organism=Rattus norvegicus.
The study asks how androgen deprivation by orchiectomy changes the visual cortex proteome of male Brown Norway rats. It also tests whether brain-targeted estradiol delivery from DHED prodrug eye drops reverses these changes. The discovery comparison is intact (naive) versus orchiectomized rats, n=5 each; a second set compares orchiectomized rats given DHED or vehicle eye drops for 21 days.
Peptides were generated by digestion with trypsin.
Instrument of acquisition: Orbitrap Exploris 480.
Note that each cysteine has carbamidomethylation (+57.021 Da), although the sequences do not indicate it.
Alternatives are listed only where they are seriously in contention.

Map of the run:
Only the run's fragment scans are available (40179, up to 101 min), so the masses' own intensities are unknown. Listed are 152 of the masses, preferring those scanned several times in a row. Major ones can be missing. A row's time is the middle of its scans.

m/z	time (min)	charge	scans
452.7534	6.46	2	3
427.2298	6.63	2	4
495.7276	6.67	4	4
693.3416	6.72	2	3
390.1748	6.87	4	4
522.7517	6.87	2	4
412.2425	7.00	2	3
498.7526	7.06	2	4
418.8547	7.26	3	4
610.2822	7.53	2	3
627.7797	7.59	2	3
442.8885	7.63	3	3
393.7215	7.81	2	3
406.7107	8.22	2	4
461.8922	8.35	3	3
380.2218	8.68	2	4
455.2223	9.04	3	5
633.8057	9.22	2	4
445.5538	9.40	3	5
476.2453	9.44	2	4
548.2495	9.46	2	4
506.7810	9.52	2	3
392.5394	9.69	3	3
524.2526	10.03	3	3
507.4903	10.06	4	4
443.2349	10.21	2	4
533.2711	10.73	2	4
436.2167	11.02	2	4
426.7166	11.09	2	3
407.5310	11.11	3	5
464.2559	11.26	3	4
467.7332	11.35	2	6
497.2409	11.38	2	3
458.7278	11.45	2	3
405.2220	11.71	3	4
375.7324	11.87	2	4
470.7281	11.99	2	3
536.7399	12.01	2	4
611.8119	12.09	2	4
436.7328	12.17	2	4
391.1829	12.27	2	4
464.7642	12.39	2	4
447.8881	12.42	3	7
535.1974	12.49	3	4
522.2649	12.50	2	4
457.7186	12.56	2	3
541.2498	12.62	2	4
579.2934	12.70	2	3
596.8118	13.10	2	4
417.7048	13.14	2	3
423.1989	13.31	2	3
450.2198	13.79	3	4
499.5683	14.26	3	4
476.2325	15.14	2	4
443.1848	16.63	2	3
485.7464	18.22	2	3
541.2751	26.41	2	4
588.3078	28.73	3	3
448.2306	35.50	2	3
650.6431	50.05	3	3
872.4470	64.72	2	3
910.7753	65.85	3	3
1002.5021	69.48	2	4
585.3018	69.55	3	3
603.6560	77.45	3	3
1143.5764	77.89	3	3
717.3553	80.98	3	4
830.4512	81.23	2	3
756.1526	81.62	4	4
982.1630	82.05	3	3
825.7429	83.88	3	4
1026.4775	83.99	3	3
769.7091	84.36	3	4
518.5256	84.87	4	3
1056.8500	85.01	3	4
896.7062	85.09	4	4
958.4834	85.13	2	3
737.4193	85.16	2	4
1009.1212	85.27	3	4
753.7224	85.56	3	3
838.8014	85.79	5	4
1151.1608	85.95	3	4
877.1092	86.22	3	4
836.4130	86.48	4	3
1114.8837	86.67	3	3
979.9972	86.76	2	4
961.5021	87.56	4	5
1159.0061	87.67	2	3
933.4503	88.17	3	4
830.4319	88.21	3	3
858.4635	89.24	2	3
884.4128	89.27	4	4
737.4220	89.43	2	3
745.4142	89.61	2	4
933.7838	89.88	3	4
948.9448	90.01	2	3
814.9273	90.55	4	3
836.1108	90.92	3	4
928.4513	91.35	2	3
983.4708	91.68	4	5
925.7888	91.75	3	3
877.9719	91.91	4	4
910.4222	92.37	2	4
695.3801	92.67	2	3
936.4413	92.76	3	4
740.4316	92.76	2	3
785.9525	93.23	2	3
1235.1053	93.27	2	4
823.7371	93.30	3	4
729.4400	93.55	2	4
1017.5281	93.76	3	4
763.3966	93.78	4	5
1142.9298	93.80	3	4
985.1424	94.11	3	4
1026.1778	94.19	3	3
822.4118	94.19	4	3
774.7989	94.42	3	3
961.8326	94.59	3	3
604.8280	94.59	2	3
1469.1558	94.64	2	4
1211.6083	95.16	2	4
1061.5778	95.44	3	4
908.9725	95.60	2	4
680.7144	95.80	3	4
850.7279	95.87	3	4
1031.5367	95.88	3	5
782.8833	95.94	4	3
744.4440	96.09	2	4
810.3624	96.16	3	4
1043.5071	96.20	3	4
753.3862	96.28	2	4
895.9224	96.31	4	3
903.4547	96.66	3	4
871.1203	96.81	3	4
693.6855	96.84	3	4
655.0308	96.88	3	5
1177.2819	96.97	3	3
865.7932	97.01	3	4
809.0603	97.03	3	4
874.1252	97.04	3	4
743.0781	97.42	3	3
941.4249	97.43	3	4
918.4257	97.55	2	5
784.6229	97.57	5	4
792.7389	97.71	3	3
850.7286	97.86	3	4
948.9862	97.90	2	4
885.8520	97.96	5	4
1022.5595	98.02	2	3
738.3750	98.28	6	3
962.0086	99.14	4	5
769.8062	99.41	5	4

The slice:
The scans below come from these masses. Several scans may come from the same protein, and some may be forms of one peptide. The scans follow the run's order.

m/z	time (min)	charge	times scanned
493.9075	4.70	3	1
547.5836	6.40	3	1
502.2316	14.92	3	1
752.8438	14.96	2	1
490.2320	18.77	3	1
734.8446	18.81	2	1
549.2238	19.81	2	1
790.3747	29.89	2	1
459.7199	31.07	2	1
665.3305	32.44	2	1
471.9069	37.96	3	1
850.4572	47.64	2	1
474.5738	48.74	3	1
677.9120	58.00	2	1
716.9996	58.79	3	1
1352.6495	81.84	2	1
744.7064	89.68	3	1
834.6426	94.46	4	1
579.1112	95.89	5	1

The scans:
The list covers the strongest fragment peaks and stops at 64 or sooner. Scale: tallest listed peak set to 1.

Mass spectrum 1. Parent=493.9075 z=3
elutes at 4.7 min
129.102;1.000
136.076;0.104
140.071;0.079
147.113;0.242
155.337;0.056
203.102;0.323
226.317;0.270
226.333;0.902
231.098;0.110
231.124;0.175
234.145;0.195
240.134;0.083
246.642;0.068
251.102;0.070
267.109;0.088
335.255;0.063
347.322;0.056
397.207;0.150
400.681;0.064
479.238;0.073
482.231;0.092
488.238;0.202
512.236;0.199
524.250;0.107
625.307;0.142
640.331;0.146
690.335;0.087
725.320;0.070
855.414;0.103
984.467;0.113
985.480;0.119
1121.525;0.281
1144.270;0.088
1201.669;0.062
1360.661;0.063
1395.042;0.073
Suggested sequence: TEKHESQKDYSK
Confidence in the match: 99%
Annotated peaks: 147.113: y1, 234.145: y2, 397.207: y3, 512.236: y4, 640.331: y5, 855.414: y7, 984.467: y8, 1121.525: y9, 625.307: y10 2+, 231.098: b2, 129.102: y1-H2O, 1360.661: y11-H2O, 203.102: a2, 488.238: precursor-NH3 3+, 524.250: EKHE internal, 136.076: imm(Y)

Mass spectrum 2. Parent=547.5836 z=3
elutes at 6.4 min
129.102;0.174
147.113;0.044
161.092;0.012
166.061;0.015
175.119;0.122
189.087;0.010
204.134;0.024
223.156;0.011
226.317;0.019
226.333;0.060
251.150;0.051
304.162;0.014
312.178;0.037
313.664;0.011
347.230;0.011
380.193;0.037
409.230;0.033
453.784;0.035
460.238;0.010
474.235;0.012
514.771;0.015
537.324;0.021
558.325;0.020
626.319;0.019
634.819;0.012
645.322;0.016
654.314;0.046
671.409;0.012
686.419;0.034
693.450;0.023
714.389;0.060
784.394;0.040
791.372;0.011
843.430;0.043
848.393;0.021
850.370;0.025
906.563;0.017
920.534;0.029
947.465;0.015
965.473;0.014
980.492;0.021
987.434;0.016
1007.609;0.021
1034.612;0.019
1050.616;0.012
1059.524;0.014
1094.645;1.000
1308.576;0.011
Suggested sequence: RICSHHGVCSNEGK
Confidence in the match: 90%
Annotated peaks: 147.113: y1, 204.134: y2, 850.370: y8, 987.434: y9, 654.314: b5, 791.372: b6, 848.393: b7, 947.465: b8, 474.235: b8 2+, 1308.576: b11, 129.102: y1-H2O, 626.319: a5

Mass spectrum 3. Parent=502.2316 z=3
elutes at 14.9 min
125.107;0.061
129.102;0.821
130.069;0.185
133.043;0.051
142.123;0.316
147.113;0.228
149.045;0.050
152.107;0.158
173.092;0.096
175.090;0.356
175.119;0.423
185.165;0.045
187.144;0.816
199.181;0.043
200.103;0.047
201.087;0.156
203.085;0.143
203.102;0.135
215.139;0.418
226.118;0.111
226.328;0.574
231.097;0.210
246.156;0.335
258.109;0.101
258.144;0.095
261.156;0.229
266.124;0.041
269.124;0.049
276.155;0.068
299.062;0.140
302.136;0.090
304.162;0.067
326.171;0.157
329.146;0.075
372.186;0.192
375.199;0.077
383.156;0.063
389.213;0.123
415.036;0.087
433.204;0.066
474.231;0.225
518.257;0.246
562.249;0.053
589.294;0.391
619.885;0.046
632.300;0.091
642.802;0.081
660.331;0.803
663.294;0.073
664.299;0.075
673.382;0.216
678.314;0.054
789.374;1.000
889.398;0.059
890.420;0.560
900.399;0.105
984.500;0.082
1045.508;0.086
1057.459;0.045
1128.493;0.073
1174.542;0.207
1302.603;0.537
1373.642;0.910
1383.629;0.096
Suggested sequence: MAQERQEQEEAR
Confidence in the match: 99%
Annotated peaks: 175.119: y1, 246.156: y2, 375.199: y3, 632.300: y5, 889.398: y7, 1045.508: y8, 1174.542: y9, 1302.603: y10, 1373.642: y11, 203.085: b2, 642.802: y10-H2O 2+, 678.314: y11-H2O 2+, 175.090: a2, 329.146: AQE internal
Another precursor seems to contribute: LTEAAEQNK (2+, m/z 502.26): 147.113: y1, 215.139: b2, 261.156: y2, 389.213: y3, 518.257: y4, 589.294: y5, 660.331: y6, 789.374: y7, 890.420: y8

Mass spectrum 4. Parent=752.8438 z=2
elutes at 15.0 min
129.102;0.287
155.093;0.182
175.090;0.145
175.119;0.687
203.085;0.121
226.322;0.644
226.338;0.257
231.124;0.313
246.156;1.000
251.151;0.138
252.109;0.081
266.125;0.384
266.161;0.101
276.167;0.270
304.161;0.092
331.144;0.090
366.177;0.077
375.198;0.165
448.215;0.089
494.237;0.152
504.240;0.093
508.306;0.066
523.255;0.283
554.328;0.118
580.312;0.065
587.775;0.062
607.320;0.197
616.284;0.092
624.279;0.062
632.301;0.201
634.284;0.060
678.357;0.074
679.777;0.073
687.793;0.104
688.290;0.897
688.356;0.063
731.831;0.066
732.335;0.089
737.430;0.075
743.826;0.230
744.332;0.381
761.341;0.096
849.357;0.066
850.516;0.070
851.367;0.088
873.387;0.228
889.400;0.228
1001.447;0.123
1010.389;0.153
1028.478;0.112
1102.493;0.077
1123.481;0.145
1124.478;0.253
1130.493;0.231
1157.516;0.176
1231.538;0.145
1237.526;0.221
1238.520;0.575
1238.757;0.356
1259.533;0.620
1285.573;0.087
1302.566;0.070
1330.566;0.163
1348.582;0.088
Same neutral mass as scan 3, in a different charge state and at about the same time. Recurring here: scan 3's b2, y1, y2, y3, y5 and y7.
Suggested sequence: MAQERQEQEEAR
Confidence in the match: 99%
Annotated peaks: 175.119: y1, 246.156: y2, 375.198: y3, 504.240: y4, 632.301: y5, 761.341: y6, 889.400: y7, 523.255: y8 2+, 587.775: y9 2+, 203.085: b2, 331.144: b3, 616.284: b5, 873.387: b7, 1001.447: b8, 1130.493: b9, 1259.533: b10, 1330.566: b11, 1028.478: y8-NH3, 1157.516: y9-NH3, 1285.573: y10-NH3, 175.090: a2, 1102.493: a9, 1231.538: a10, 1302.566: a11

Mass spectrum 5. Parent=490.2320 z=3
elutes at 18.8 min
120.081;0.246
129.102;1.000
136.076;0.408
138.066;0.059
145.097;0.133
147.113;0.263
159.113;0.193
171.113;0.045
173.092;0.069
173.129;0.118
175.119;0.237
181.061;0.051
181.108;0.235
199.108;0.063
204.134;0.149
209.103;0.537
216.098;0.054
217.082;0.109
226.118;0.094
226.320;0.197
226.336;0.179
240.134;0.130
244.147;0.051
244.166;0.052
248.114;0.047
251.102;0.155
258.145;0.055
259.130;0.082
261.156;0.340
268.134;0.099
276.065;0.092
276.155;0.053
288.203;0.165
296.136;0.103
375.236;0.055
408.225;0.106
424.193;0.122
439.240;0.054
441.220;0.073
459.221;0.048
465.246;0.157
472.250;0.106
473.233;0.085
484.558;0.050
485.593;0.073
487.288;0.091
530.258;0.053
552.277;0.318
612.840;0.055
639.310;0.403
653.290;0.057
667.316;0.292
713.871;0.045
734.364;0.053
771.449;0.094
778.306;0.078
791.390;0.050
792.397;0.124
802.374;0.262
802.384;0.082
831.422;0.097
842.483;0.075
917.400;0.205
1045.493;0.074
Suggested sequence: HASQKDYSSGFGGK
Confidence in the match: 99%
Annotated peaks: 147.113: y1, 204.134: y2, 261.156: y3, 408.225: y4, 465.246: y5, 552.277: y6, 639.310: y7, 802.374: y8, 1045.493: y10, 209.103: b2, 296.136: b3, 424.193: b4, 667.316: b6, 129.102: y1-H2O, 268.134: b5-NH3 2+, 181.108: a2, 484.558: precursor-NH3 3+, 216.098: SQ internal, 251.102: YS internal, 459.221: SQKD internal, 120.081: imm(F), 136.076: imm(Y)

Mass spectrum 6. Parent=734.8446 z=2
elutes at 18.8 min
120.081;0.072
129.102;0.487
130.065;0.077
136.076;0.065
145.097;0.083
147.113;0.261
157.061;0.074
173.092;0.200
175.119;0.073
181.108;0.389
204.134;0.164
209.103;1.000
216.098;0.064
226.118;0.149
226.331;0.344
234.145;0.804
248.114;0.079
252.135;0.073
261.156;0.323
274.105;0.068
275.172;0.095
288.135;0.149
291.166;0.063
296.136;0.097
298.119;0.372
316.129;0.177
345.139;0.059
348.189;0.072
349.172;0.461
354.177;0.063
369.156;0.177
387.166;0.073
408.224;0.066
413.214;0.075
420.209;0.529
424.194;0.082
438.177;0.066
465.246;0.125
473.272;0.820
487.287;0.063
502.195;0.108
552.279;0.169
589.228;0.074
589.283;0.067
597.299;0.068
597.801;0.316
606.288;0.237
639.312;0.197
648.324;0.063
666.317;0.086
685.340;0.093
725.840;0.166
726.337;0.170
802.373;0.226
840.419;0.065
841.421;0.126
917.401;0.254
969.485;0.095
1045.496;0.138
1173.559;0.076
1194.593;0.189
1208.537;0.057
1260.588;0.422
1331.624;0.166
Same neutral mass as scan 5, at another charge and at about the same time. The peaks in common include that scan's y1, y2, y3, y4, y5, y7, y8 and y10.
Suggested sequence: HASQKDYSSGFGGK
Confidence in the match: 99%
Annotated peaks: 147.113: y1, 204.134: y2, 261.156: y3, 408.224: y4, 465.246: y5, 639.312: y7, 802.373: y8, 1045.496: y10, 1173.559: y11, 1260.588: y12, 1331.624: y13, 666.317: y13 2+, 209.103: b2, 296.136: b3, 424.194: b4, 1208.537: b11, 129.102: y1-H2O, 181.108: a2, 725.840: precursor-H2O 2+, 726.337: precursor-NH3 2+, 120.081: imm(F), 136.076: imm(Y)

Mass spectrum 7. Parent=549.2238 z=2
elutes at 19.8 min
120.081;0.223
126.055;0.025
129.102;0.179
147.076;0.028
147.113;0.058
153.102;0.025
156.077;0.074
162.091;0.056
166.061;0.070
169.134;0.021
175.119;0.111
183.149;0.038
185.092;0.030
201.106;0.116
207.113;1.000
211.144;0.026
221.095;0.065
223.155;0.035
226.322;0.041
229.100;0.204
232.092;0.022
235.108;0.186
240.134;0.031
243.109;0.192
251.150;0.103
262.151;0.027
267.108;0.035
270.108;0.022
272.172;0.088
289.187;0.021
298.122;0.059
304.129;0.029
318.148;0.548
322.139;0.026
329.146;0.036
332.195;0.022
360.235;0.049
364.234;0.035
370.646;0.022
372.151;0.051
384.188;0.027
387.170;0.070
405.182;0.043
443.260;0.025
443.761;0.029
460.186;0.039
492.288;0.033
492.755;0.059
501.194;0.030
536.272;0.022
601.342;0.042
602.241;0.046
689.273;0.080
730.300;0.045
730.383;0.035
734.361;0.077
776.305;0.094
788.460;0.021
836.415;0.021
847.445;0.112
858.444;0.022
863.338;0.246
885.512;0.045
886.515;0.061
Suggested sequence: SFSSSTEEHS
Confidence in the match: 99%
Annotated peaks: 243.109: y2, 372.151: y3, 501.194: y4, 602.241: y5, 689.273: y6, 776.305: y7, 863.338: y8, 235.108: b2, 322.139: b3, 304.129: b3-H2O, 207.113: a2, 267.108: EH internal, 120.081: imm(F)

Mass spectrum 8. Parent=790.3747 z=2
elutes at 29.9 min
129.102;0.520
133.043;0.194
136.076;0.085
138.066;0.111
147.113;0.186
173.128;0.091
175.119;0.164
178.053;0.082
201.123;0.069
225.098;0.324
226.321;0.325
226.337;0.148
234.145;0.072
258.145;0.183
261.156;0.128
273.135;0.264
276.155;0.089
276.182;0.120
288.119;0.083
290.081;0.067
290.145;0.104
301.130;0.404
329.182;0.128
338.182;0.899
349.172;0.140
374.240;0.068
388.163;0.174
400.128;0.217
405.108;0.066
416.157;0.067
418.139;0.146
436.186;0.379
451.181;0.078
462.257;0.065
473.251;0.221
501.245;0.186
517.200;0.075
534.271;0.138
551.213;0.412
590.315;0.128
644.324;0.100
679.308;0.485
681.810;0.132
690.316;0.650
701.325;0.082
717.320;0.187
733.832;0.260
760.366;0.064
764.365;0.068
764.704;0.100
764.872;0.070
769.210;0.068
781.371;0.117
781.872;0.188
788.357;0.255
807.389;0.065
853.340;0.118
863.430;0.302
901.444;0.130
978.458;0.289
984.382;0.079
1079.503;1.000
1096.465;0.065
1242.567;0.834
Suggested sequence: LSHYTDAIKDCEK
Confidence in the match: 99%
Annotated peaks: 147.113: y1, 276.155: y2, 436.186: y3, 551.213: y4, 679.308: y5, 863.430: y7, 978.458: y8, 1079.503: y9, 1242.567: y10, 690.316: y11 2+, 733.832: y12 2+, 201.123: b2, 338.182: b3, 501.245: b4, 717.320: b6, 788.357: b7, 901.444: b8, 129.102: y1-H2O, 258.145: y2-H2O, 173.128: a2, 473.251: a4, 760.366: a7, 781.371: precursor-H2O 2+, 225.098: SH internal, 273.135: HY-CO internal, 288.119: TDA internal, 290.081: CE internal, 301.130: HY internal, 388.163: SHY internal, 405.108: DCE internal, 451.181: YTDA internal, 517.200: HYTD internal, 133.043: imm(C(cam)), 136.076: imm(Y), 781.872: precursor-H2O 2+ isotope

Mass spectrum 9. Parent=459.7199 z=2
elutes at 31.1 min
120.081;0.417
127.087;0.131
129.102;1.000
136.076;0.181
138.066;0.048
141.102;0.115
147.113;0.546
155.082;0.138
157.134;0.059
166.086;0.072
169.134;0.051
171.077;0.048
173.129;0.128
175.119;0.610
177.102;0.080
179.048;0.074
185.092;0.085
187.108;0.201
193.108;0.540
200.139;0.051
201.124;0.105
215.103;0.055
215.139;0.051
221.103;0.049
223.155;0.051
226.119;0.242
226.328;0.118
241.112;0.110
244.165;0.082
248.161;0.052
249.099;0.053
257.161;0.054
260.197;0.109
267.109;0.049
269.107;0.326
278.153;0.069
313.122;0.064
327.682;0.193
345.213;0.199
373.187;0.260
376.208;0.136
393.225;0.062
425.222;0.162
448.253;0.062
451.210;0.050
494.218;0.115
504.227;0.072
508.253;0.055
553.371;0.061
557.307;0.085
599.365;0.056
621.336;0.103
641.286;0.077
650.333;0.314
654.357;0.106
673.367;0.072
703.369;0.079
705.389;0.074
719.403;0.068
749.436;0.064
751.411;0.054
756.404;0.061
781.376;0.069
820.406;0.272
Suggested sequence: HMPQFMK
Confidence in the match: 99%
Annotated peaks: 147.113: y1, 278.153: y2, 425.222: y3, 650.333: y5, 781.376: y6, 269.107: b2, 494.218: b4, 641.286: b5, 129.102: y1-H2O, 241.112: a2, 451.210: precursor-NH3 2+, 373.187: PQF internal, 504.227: MPQF internal, 120.081: imm(F)

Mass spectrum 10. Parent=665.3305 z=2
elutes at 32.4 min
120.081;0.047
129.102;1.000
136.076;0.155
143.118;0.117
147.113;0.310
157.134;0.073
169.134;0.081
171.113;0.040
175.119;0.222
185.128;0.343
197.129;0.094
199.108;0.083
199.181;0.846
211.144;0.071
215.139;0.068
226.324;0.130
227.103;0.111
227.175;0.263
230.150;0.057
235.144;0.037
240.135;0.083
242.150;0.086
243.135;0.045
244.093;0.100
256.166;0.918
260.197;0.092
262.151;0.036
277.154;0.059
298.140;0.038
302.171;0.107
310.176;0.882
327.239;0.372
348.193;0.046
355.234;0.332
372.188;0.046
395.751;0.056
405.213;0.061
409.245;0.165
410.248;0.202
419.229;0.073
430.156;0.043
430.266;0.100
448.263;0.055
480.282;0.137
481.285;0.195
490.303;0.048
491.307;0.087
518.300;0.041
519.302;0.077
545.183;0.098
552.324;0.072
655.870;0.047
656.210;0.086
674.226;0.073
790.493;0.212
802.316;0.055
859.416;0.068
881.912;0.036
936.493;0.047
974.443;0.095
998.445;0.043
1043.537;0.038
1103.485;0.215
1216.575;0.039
Suggested sequence: IIEN[+0.9840]GENEKPVS
Confidence in the match: 85%
Annotated peaks: 302.171: y3, 430.266: y4, 859.416: y8, 974.443: y9, 1103.485: y10, 1216.575: y11, 227.175: b2, 199.181: a2

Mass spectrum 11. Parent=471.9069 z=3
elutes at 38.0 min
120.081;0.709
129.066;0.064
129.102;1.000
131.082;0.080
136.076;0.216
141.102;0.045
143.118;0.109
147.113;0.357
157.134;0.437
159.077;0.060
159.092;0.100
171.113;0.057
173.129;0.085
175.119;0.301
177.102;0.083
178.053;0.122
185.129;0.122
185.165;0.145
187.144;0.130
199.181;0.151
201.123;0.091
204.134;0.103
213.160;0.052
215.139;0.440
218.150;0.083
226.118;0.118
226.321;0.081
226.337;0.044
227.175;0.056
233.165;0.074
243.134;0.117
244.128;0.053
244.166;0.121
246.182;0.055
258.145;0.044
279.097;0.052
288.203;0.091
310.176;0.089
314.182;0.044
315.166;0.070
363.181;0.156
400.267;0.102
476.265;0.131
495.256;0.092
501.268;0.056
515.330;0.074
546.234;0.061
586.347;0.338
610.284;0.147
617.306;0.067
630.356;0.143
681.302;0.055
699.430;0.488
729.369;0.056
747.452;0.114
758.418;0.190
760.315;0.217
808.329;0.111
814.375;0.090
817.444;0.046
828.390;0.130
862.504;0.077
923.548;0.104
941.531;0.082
Suggested sequence: VDKSAVGFDYQGK
Confidence in the match: 99%
Annotated peaks: 147.113: y1, 204.134: y2, 495.256: y4, 610.284: y5, 814.375: y7, 501.268: b5, 129.102: y1-H2O, 314.182: y3-H2O, 315.166: y3-NH3, 120.081: imm(F), 136.076: imm(Y)

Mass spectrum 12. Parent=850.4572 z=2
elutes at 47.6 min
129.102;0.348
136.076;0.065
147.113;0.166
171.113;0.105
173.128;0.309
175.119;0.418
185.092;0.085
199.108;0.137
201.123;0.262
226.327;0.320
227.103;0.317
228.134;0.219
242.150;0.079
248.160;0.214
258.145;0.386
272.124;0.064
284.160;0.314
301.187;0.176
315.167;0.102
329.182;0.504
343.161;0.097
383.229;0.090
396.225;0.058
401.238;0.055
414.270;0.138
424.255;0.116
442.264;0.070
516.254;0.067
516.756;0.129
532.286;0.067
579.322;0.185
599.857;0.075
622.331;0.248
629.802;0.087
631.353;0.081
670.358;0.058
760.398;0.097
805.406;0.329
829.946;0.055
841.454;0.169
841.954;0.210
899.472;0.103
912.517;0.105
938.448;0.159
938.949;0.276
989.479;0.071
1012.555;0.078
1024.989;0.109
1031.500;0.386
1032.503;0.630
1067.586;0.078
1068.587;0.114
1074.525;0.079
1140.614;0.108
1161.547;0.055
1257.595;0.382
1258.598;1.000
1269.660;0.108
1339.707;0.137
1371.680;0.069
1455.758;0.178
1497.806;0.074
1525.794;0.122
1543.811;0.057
Suggested sequence: VQSVEQIREVASGAAR
Confidence in the match: 90%
Annotated peaks: 175.119: y1, 532.286: y6, 631.353: y7, 760.398: y8, 579.322: y11 2+, 228.134: b2, 315.167: b3, 1525.794: b15, 899.472: y9-NH3, 1012.555: y10-NH3, 1140.614: y11-NH3, 1269.660: y12-NH3, 1455.758: y14-NH3, 396.225: b4-H2O, 1497.806: a15, 841.454: precursor-H2O 2+, 841.954: precursor-H2O 2+ isotope

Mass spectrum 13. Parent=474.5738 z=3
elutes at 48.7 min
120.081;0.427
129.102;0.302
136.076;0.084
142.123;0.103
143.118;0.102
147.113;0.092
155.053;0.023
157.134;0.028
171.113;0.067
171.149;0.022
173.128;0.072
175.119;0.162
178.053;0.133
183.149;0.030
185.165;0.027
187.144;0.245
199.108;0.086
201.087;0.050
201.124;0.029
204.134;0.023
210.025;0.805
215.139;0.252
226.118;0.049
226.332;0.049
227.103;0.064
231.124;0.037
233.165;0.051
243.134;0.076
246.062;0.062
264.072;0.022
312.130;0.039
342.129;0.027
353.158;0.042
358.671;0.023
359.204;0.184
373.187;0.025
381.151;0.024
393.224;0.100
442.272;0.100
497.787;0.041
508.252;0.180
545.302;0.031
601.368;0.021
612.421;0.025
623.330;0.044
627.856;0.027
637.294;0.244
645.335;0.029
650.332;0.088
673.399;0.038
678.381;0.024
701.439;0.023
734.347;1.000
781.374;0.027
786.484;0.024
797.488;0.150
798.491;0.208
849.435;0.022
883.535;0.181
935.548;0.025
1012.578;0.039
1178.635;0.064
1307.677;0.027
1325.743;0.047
Compared with scan 9, the neutral mass is about 503.27 Da heavier. The peaks in common include that scan's y1, y5 and y6.
Suggested sequence: FLDKHMPQFMK
Confidence in the match: 90%
Annotated peaks: 147.113: y1, 650.332: y5, 781.374: y6, 129.102: y1-H2O, 623.330: b5-H2O, 233.165: a2, 120.081: imm(F)
Another precursor seems to contribute: LTPEDFAR (2+, m/z 474.74): 175.119: y1, 215.139: b2, 393.224: y3, 508.252: y4, 637.294: y5, 734.347: y6

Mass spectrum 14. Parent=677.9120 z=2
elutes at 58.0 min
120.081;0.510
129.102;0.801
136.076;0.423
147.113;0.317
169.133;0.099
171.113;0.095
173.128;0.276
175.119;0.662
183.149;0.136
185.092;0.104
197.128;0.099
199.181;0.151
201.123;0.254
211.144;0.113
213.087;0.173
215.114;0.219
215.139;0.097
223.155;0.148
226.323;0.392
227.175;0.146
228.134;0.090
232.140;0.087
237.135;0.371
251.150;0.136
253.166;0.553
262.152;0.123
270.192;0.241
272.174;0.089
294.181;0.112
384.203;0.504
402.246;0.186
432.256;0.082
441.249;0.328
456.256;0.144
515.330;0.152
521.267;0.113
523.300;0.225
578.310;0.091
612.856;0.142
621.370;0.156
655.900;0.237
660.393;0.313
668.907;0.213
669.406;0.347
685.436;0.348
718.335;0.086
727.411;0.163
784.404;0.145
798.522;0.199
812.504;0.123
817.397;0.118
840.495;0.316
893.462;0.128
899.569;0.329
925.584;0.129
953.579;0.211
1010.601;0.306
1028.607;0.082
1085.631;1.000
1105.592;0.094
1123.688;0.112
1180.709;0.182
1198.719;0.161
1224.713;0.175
Suggested sequence: IRGETLGIIGLGR
Confidence in the match: 99%
Annotated peaks: 175.119: y1, 232.140: y2, 402.246: y4, 515.330: y5, 685.436: y7, 798.522: y8, 899.569: y9, 1028.607: y10, 1085.631: y11, 621.370: y12 2+, 270.192: b2, 456.256: b4, 727.411: b7, 840.495: b8, 953.579: b9, 1010.601: b10, 1123.688: b11, 1180.709: b12, 215.114: y2-NH3, 1224.713: y12-NH3, 612.856: y12-NH3 2+, 253.166: b2-NH3, 812.504: a8, 925.584: a9, 668.907: precursor-H2O 2+, 669.406: precursor-NH3 2+, 171.113: LG internal, 197.128: TL-H2O internal, 199.181: II-CO internal, 215.139: TL internal, 227.175: II internal, 228.134: GLG internal

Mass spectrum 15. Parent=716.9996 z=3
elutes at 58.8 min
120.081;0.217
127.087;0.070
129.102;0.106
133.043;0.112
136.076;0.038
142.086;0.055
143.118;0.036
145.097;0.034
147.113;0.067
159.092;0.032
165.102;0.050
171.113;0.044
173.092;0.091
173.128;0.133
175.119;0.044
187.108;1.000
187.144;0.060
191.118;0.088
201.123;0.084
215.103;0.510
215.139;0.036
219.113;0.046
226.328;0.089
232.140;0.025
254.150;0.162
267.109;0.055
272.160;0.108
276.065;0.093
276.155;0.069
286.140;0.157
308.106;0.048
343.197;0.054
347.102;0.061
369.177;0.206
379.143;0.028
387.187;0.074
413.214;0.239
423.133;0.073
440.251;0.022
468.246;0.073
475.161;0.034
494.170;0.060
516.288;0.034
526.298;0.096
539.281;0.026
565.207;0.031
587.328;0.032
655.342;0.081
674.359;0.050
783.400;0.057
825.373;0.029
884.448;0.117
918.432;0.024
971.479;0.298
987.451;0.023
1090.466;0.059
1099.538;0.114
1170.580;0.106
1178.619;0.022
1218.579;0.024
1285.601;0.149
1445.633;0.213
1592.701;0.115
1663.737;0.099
Suggested sequence: DVATVAFCDAQSTQEIHEK
Confidence in the match: 99%
Annotated peaks: 147.113: y1, 276.155: y2, 413.214: y3, 526.298: y4, 655.342: y5, 783.400: y6, 884.448: y7, 971.479: y8, 1099.538: y9, 1170.580: y10, 1285.601: y11, 1445.633: y12, 1592.701: y13, 1663.737: y14, 215.103: b2, 286.140: b3, 387.187: b4, 129.102: y1-H2O, 369.177: b4-H2O, 468.246: b5-H2O, 539.281: b6-H2O, 187.108: a2, 143.118: VA-CO internal, 145.097: AT-CO internal, 171.113: VA internal, 173.092: AT internal, 173.128: TV-CO internal, 191.118: AF-CO internal, 201.123: TV internal, 219.113: AF internal, 254.150: VAT-H2O internal, 267.109: HE internal, 272.160: VAT internal, 276.065: CD internal, 308.106: FC internal, 343.197: ATVA internal, 347.102: CDA internal, 379.143: AFC internal, 423.133: FCD internal, 475.161: CDAQ internal, 494.170: AFCD internal, 120.081: imm(F), 133.043: imm(C(cam))

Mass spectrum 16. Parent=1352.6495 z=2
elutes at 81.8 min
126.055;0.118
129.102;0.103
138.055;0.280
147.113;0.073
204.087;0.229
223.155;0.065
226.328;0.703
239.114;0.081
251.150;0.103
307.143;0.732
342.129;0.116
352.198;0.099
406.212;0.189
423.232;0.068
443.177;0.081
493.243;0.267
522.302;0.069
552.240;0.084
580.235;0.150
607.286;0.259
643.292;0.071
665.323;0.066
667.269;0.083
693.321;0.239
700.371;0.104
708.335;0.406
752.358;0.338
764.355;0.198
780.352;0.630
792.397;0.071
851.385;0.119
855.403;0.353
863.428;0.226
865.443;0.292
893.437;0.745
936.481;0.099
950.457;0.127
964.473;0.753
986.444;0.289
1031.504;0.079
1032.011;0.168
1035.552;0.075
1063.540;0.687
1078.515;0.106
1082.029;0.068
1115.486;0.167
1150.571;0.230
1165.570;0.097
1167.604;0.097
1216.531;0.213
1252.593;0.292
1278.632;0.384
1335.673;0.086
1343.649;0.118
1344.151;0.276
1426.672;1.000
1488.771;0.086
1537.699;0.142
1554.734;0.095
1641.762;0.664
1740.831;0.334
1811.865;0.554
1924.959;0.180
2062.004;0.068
Suggested sequence: ISPEDTHLAVSQPLTEMFTNSVCK
Confidence in the match: 99%
Annotated peaks: 147.113: y1, 307.143: y2, 406.212: y3, 493.243: y4, 607.286: y5, 708.335: y6, 855.403: y7, 986.444: y8, 1115.486: y9, 1216.531: y10, 1426.672: y12, 1554.734: y13, 1641.762: y14, 1740.831: y15, 1811.865: y16, 1924.959: y17, 2062.004: y18, 1031.504: y18 2+, 1082.029: y19 2+, 1252.593: y22 2+, 643.292: b6, 780.352: b7, 893.437: b8, 964.473: b9, 1063.540: b10, 1150.571: b11, 1278.632: b12, 1488.771: b14, 129.102: y1-H2O, 1537.699: y13-NH3, 752.358: a7, 865.443: a8, 936.481: a9, 1035.552: a10, 1343.649: precursor-H2O 2+, 223.155: HL-CO internal, 239.114: TH internal, 251.150: HL internal, 342.129: PED internal, 352.198: THL internal, 423.232: THLA internal, 443.177: PEDT internal, 580.235: PEDTH internal, 693.321: PEDTHL internal, 1032.011: y18 2+ isotope, 1344.151: precursor-H2O 2+ isotope

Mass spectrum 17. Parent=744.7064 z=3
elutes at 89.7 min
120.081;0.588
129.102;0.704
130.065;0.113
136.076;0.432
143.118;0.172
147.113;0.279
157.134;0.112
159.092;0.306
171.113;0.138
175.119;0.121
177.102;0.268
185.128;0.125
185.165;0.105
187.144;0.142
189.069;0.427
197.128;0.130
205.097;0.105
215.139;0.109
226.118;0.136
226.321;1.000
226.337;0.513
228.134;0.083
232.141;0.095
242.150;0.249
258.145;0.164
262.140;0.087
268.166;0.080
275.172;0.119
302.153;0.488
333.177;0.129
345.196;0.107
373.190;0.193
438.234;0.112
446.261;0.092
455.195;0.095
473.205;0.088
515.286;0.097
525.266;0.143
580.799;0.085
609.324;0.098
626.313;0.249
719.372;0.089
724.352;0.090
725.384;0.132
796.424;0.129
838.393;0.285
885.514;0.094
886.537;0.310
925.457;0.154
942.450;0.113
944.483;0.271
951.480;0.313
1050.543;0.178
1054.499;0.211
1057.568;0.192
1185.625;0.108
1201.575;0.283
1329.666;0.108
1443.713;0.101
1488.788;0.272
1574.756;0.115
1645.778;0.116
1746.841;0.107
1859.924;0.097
Suggested sequence: MGLALTAMNKFEEAVTSYQK
Confidence in the match: 99%
Annotated peaks: 147.113: y1, 275.172: y2, 438.234: y3, 525.266: y4, 626.313: y5, 725.384: y6, 796.424: y7, 925.457: y8, 1054.499: y9, 1201.575: y10, 1329.666: y11, 1443.713: y12, 1574.756: y13, 1645.778: y14, 1746.841: y15, 1859.924: y16, 189.069: b2, 302.153: b3, 373.190: b4, 129.102: y1-H2O, 258.145: y2-NH3, 580.799: b11-H2O 2+, 345.196: a4, 242.150: GLA internal, 120.081: imm(F), 136.076: imm(Y)

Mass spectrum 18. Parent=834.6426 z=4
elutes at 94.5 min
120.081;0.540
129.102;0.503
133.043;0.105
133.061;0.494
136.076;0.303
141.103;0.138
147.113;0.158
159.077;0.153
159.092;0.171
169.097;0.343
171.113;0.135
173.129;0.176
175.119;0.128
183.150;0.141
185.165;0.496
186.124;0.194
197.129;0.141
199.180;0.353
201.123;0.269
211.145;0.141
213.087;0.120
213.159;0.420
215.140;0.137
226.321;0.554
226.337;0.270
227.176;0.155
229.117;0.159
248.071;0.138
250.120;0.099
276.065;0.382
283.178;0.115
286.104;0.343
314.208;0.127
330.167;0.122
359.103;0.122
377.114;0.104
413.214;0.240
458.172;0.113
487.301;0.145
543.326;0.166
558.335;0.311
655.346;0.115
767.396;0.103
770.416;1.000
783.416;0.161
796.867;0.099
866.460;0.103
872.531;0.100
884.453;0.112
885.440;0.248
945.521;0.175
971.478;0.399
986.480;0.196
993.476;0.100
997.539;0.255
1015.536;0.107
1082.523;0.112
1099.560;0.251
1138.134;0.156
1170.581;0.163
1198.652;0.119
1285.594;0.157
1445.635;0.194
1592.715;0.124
Against scan 15, the neutral mass is about 1186.56 Da heavier. Shared peaks include that scan's y3, y5, y7, y8, y10, y11, y12 and y13.
Suggested sequence: DCTVEMPILKDVATVAFCDAQSTQEIHEK
Confidence in the match: 90%
Annotated peaks: 147.113: y1, 413.214: y3, 655.346: y5, 884.453: y7, 971.478: y8, 1170.581: y10, 1285.594: y11, 1445.635: y12, 1592.715: y13, 796.867: y13 2+, 276.065: b2, 377.114: b3, 129.102: y1-H2O, 1082.523: y9-NH3, 359.103: b3-H2O, 458.172: b4-H2O, 248.071: a2, 330.167: TVE internal, 120.081: imm(F), 133.043: imm(C(cam))
Another precursor seems to contribute: VLTPTQVMNRPSSISWDGLDPGKLYTLVLTDPDAPSRK (5+, m/z 834.44): 213.159: b2, 314.208: b3, 487.301: y4, 558.335: y5, 770.416: y7, 885.440: y8, 1198.652: y11

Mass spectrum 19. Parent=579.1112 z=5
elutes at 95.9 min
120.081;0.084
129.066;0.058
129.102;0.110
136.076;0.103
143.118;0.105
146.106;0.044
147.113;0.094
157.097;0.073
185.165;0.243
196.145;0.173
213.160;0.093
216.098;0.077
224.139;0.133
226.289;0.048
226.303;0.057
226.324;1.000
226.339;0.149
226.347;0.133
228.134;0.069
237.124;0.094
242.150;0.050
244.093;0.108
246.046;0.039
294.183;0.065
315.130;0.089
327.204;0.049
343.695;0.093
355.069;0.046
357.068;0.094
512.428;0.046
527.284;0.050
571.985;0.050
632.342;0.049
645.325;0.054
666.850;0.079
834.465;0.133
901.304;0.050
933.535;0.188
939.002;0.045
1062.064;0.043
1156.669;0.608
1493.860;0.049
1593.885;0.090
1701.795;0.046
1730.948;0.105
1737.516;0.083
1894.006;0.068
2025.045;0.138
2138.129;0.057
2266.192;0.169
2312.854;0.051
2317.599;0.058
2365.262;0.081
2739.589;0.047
Suggested sequence: VLNEAVGALMYHTITLTREDLEKFK
Confidence in the match: 90%
Annotated peaks: 147.113: y1, 294.183: y2, 1593.885: y13, 1730.948: y14, 1894.006: y15, 2025.045: y16, 2138.129: y17, 2266.192: y19, 2365.262: y20, 213.160: b2, 327.204: b3, 527.284: b5, 129.102: y1-H2O, 939.002: y15-NH3 2+, 185.165: a2, 228.134: AVG internal, 242.150: GAL internal, 315.130: NEA internal, 120.081: imm(F), 136.076: imm(Y)

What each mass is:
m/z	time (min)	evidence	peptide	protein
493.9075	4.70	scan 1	TEKHESQKDYSK	Cttn
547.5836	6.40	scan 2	RICSHHGVCSNEGK	Adam11
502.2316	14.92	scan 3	MAQERQEQEEAR	Cttn
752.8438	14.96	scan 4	MAQERQEQEEAR	Cttn
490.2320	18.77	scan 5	HASQKDYSSGFGGK	Cttn
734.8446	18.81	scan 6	HASQKDYSSGFGGK	Cttn
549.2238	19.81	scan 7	SFSSSTEEHS	Sgtb
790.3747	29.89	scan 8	LSHYTDAIKDCEK	Sgtb
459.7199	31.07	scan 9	HMPQFMK	Rexo2
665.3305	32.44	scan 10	IIEN[+0.9840]GENEKPVS	Rexo2
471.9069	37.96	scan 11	VDKSAVGFDYQGK	Cttn
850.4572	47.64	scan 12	VQSVEQIREVASGAAR	Ctbp1 (or a close relative)
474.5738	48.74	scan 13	FLDKHMPQFMK	Rexo2
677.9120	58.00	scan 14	IRGETLGIIGLGR	Ctbp1
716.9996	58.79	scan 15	DVATVAFCDAQSTQEIHEK	Ctbp1
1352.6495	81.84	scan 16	ISPEDTHLAVSQPLTEMFTNSVCK	Sgtb
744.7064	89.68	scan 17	MGLALTAMNKFEEAVTSYQK	Sgtb
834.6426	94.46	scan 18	DCTVEMPILKDVATVAFCDAQSTQEIHEK	Ctbp1
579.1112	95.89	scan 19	VLNEAVGALMYHTITLTREDLEKFK	Ctbp1

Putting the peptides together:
- Scans 1, 3, 4, 5, 6 and 11: 4 peptides of Src substrate cortactin (Cttn, Q66HL2). These scans cover residues 148-161, 169-193 and 340-351 of its 509 residues.
- Scans 7, 8, 16 and 17: 4 peptides of Small glutamine-rich tetratricopeptide repeat-containing protein beta (Sgtb, Q80W98). These scans cover residues 45-68, 132-144, 159-178 and 295-304 of its 304 residues.
- Scans 9, 10 and 13: 3 peptides of Oligoribonuclease, mitochondrial (Rexo2, Q5U1X1). These scans cover residues 150-160 and 226-237 of its 237 residues.
- Scans 12, 14, 15, 18 and 19: 5 peptides of C-terminal-binding protein 1 (Ctbp1, Q9Z2F5). These scans cover residues 26-79 and 145-173 of its 430 residues. 1 of the peptides could also come from a close relative.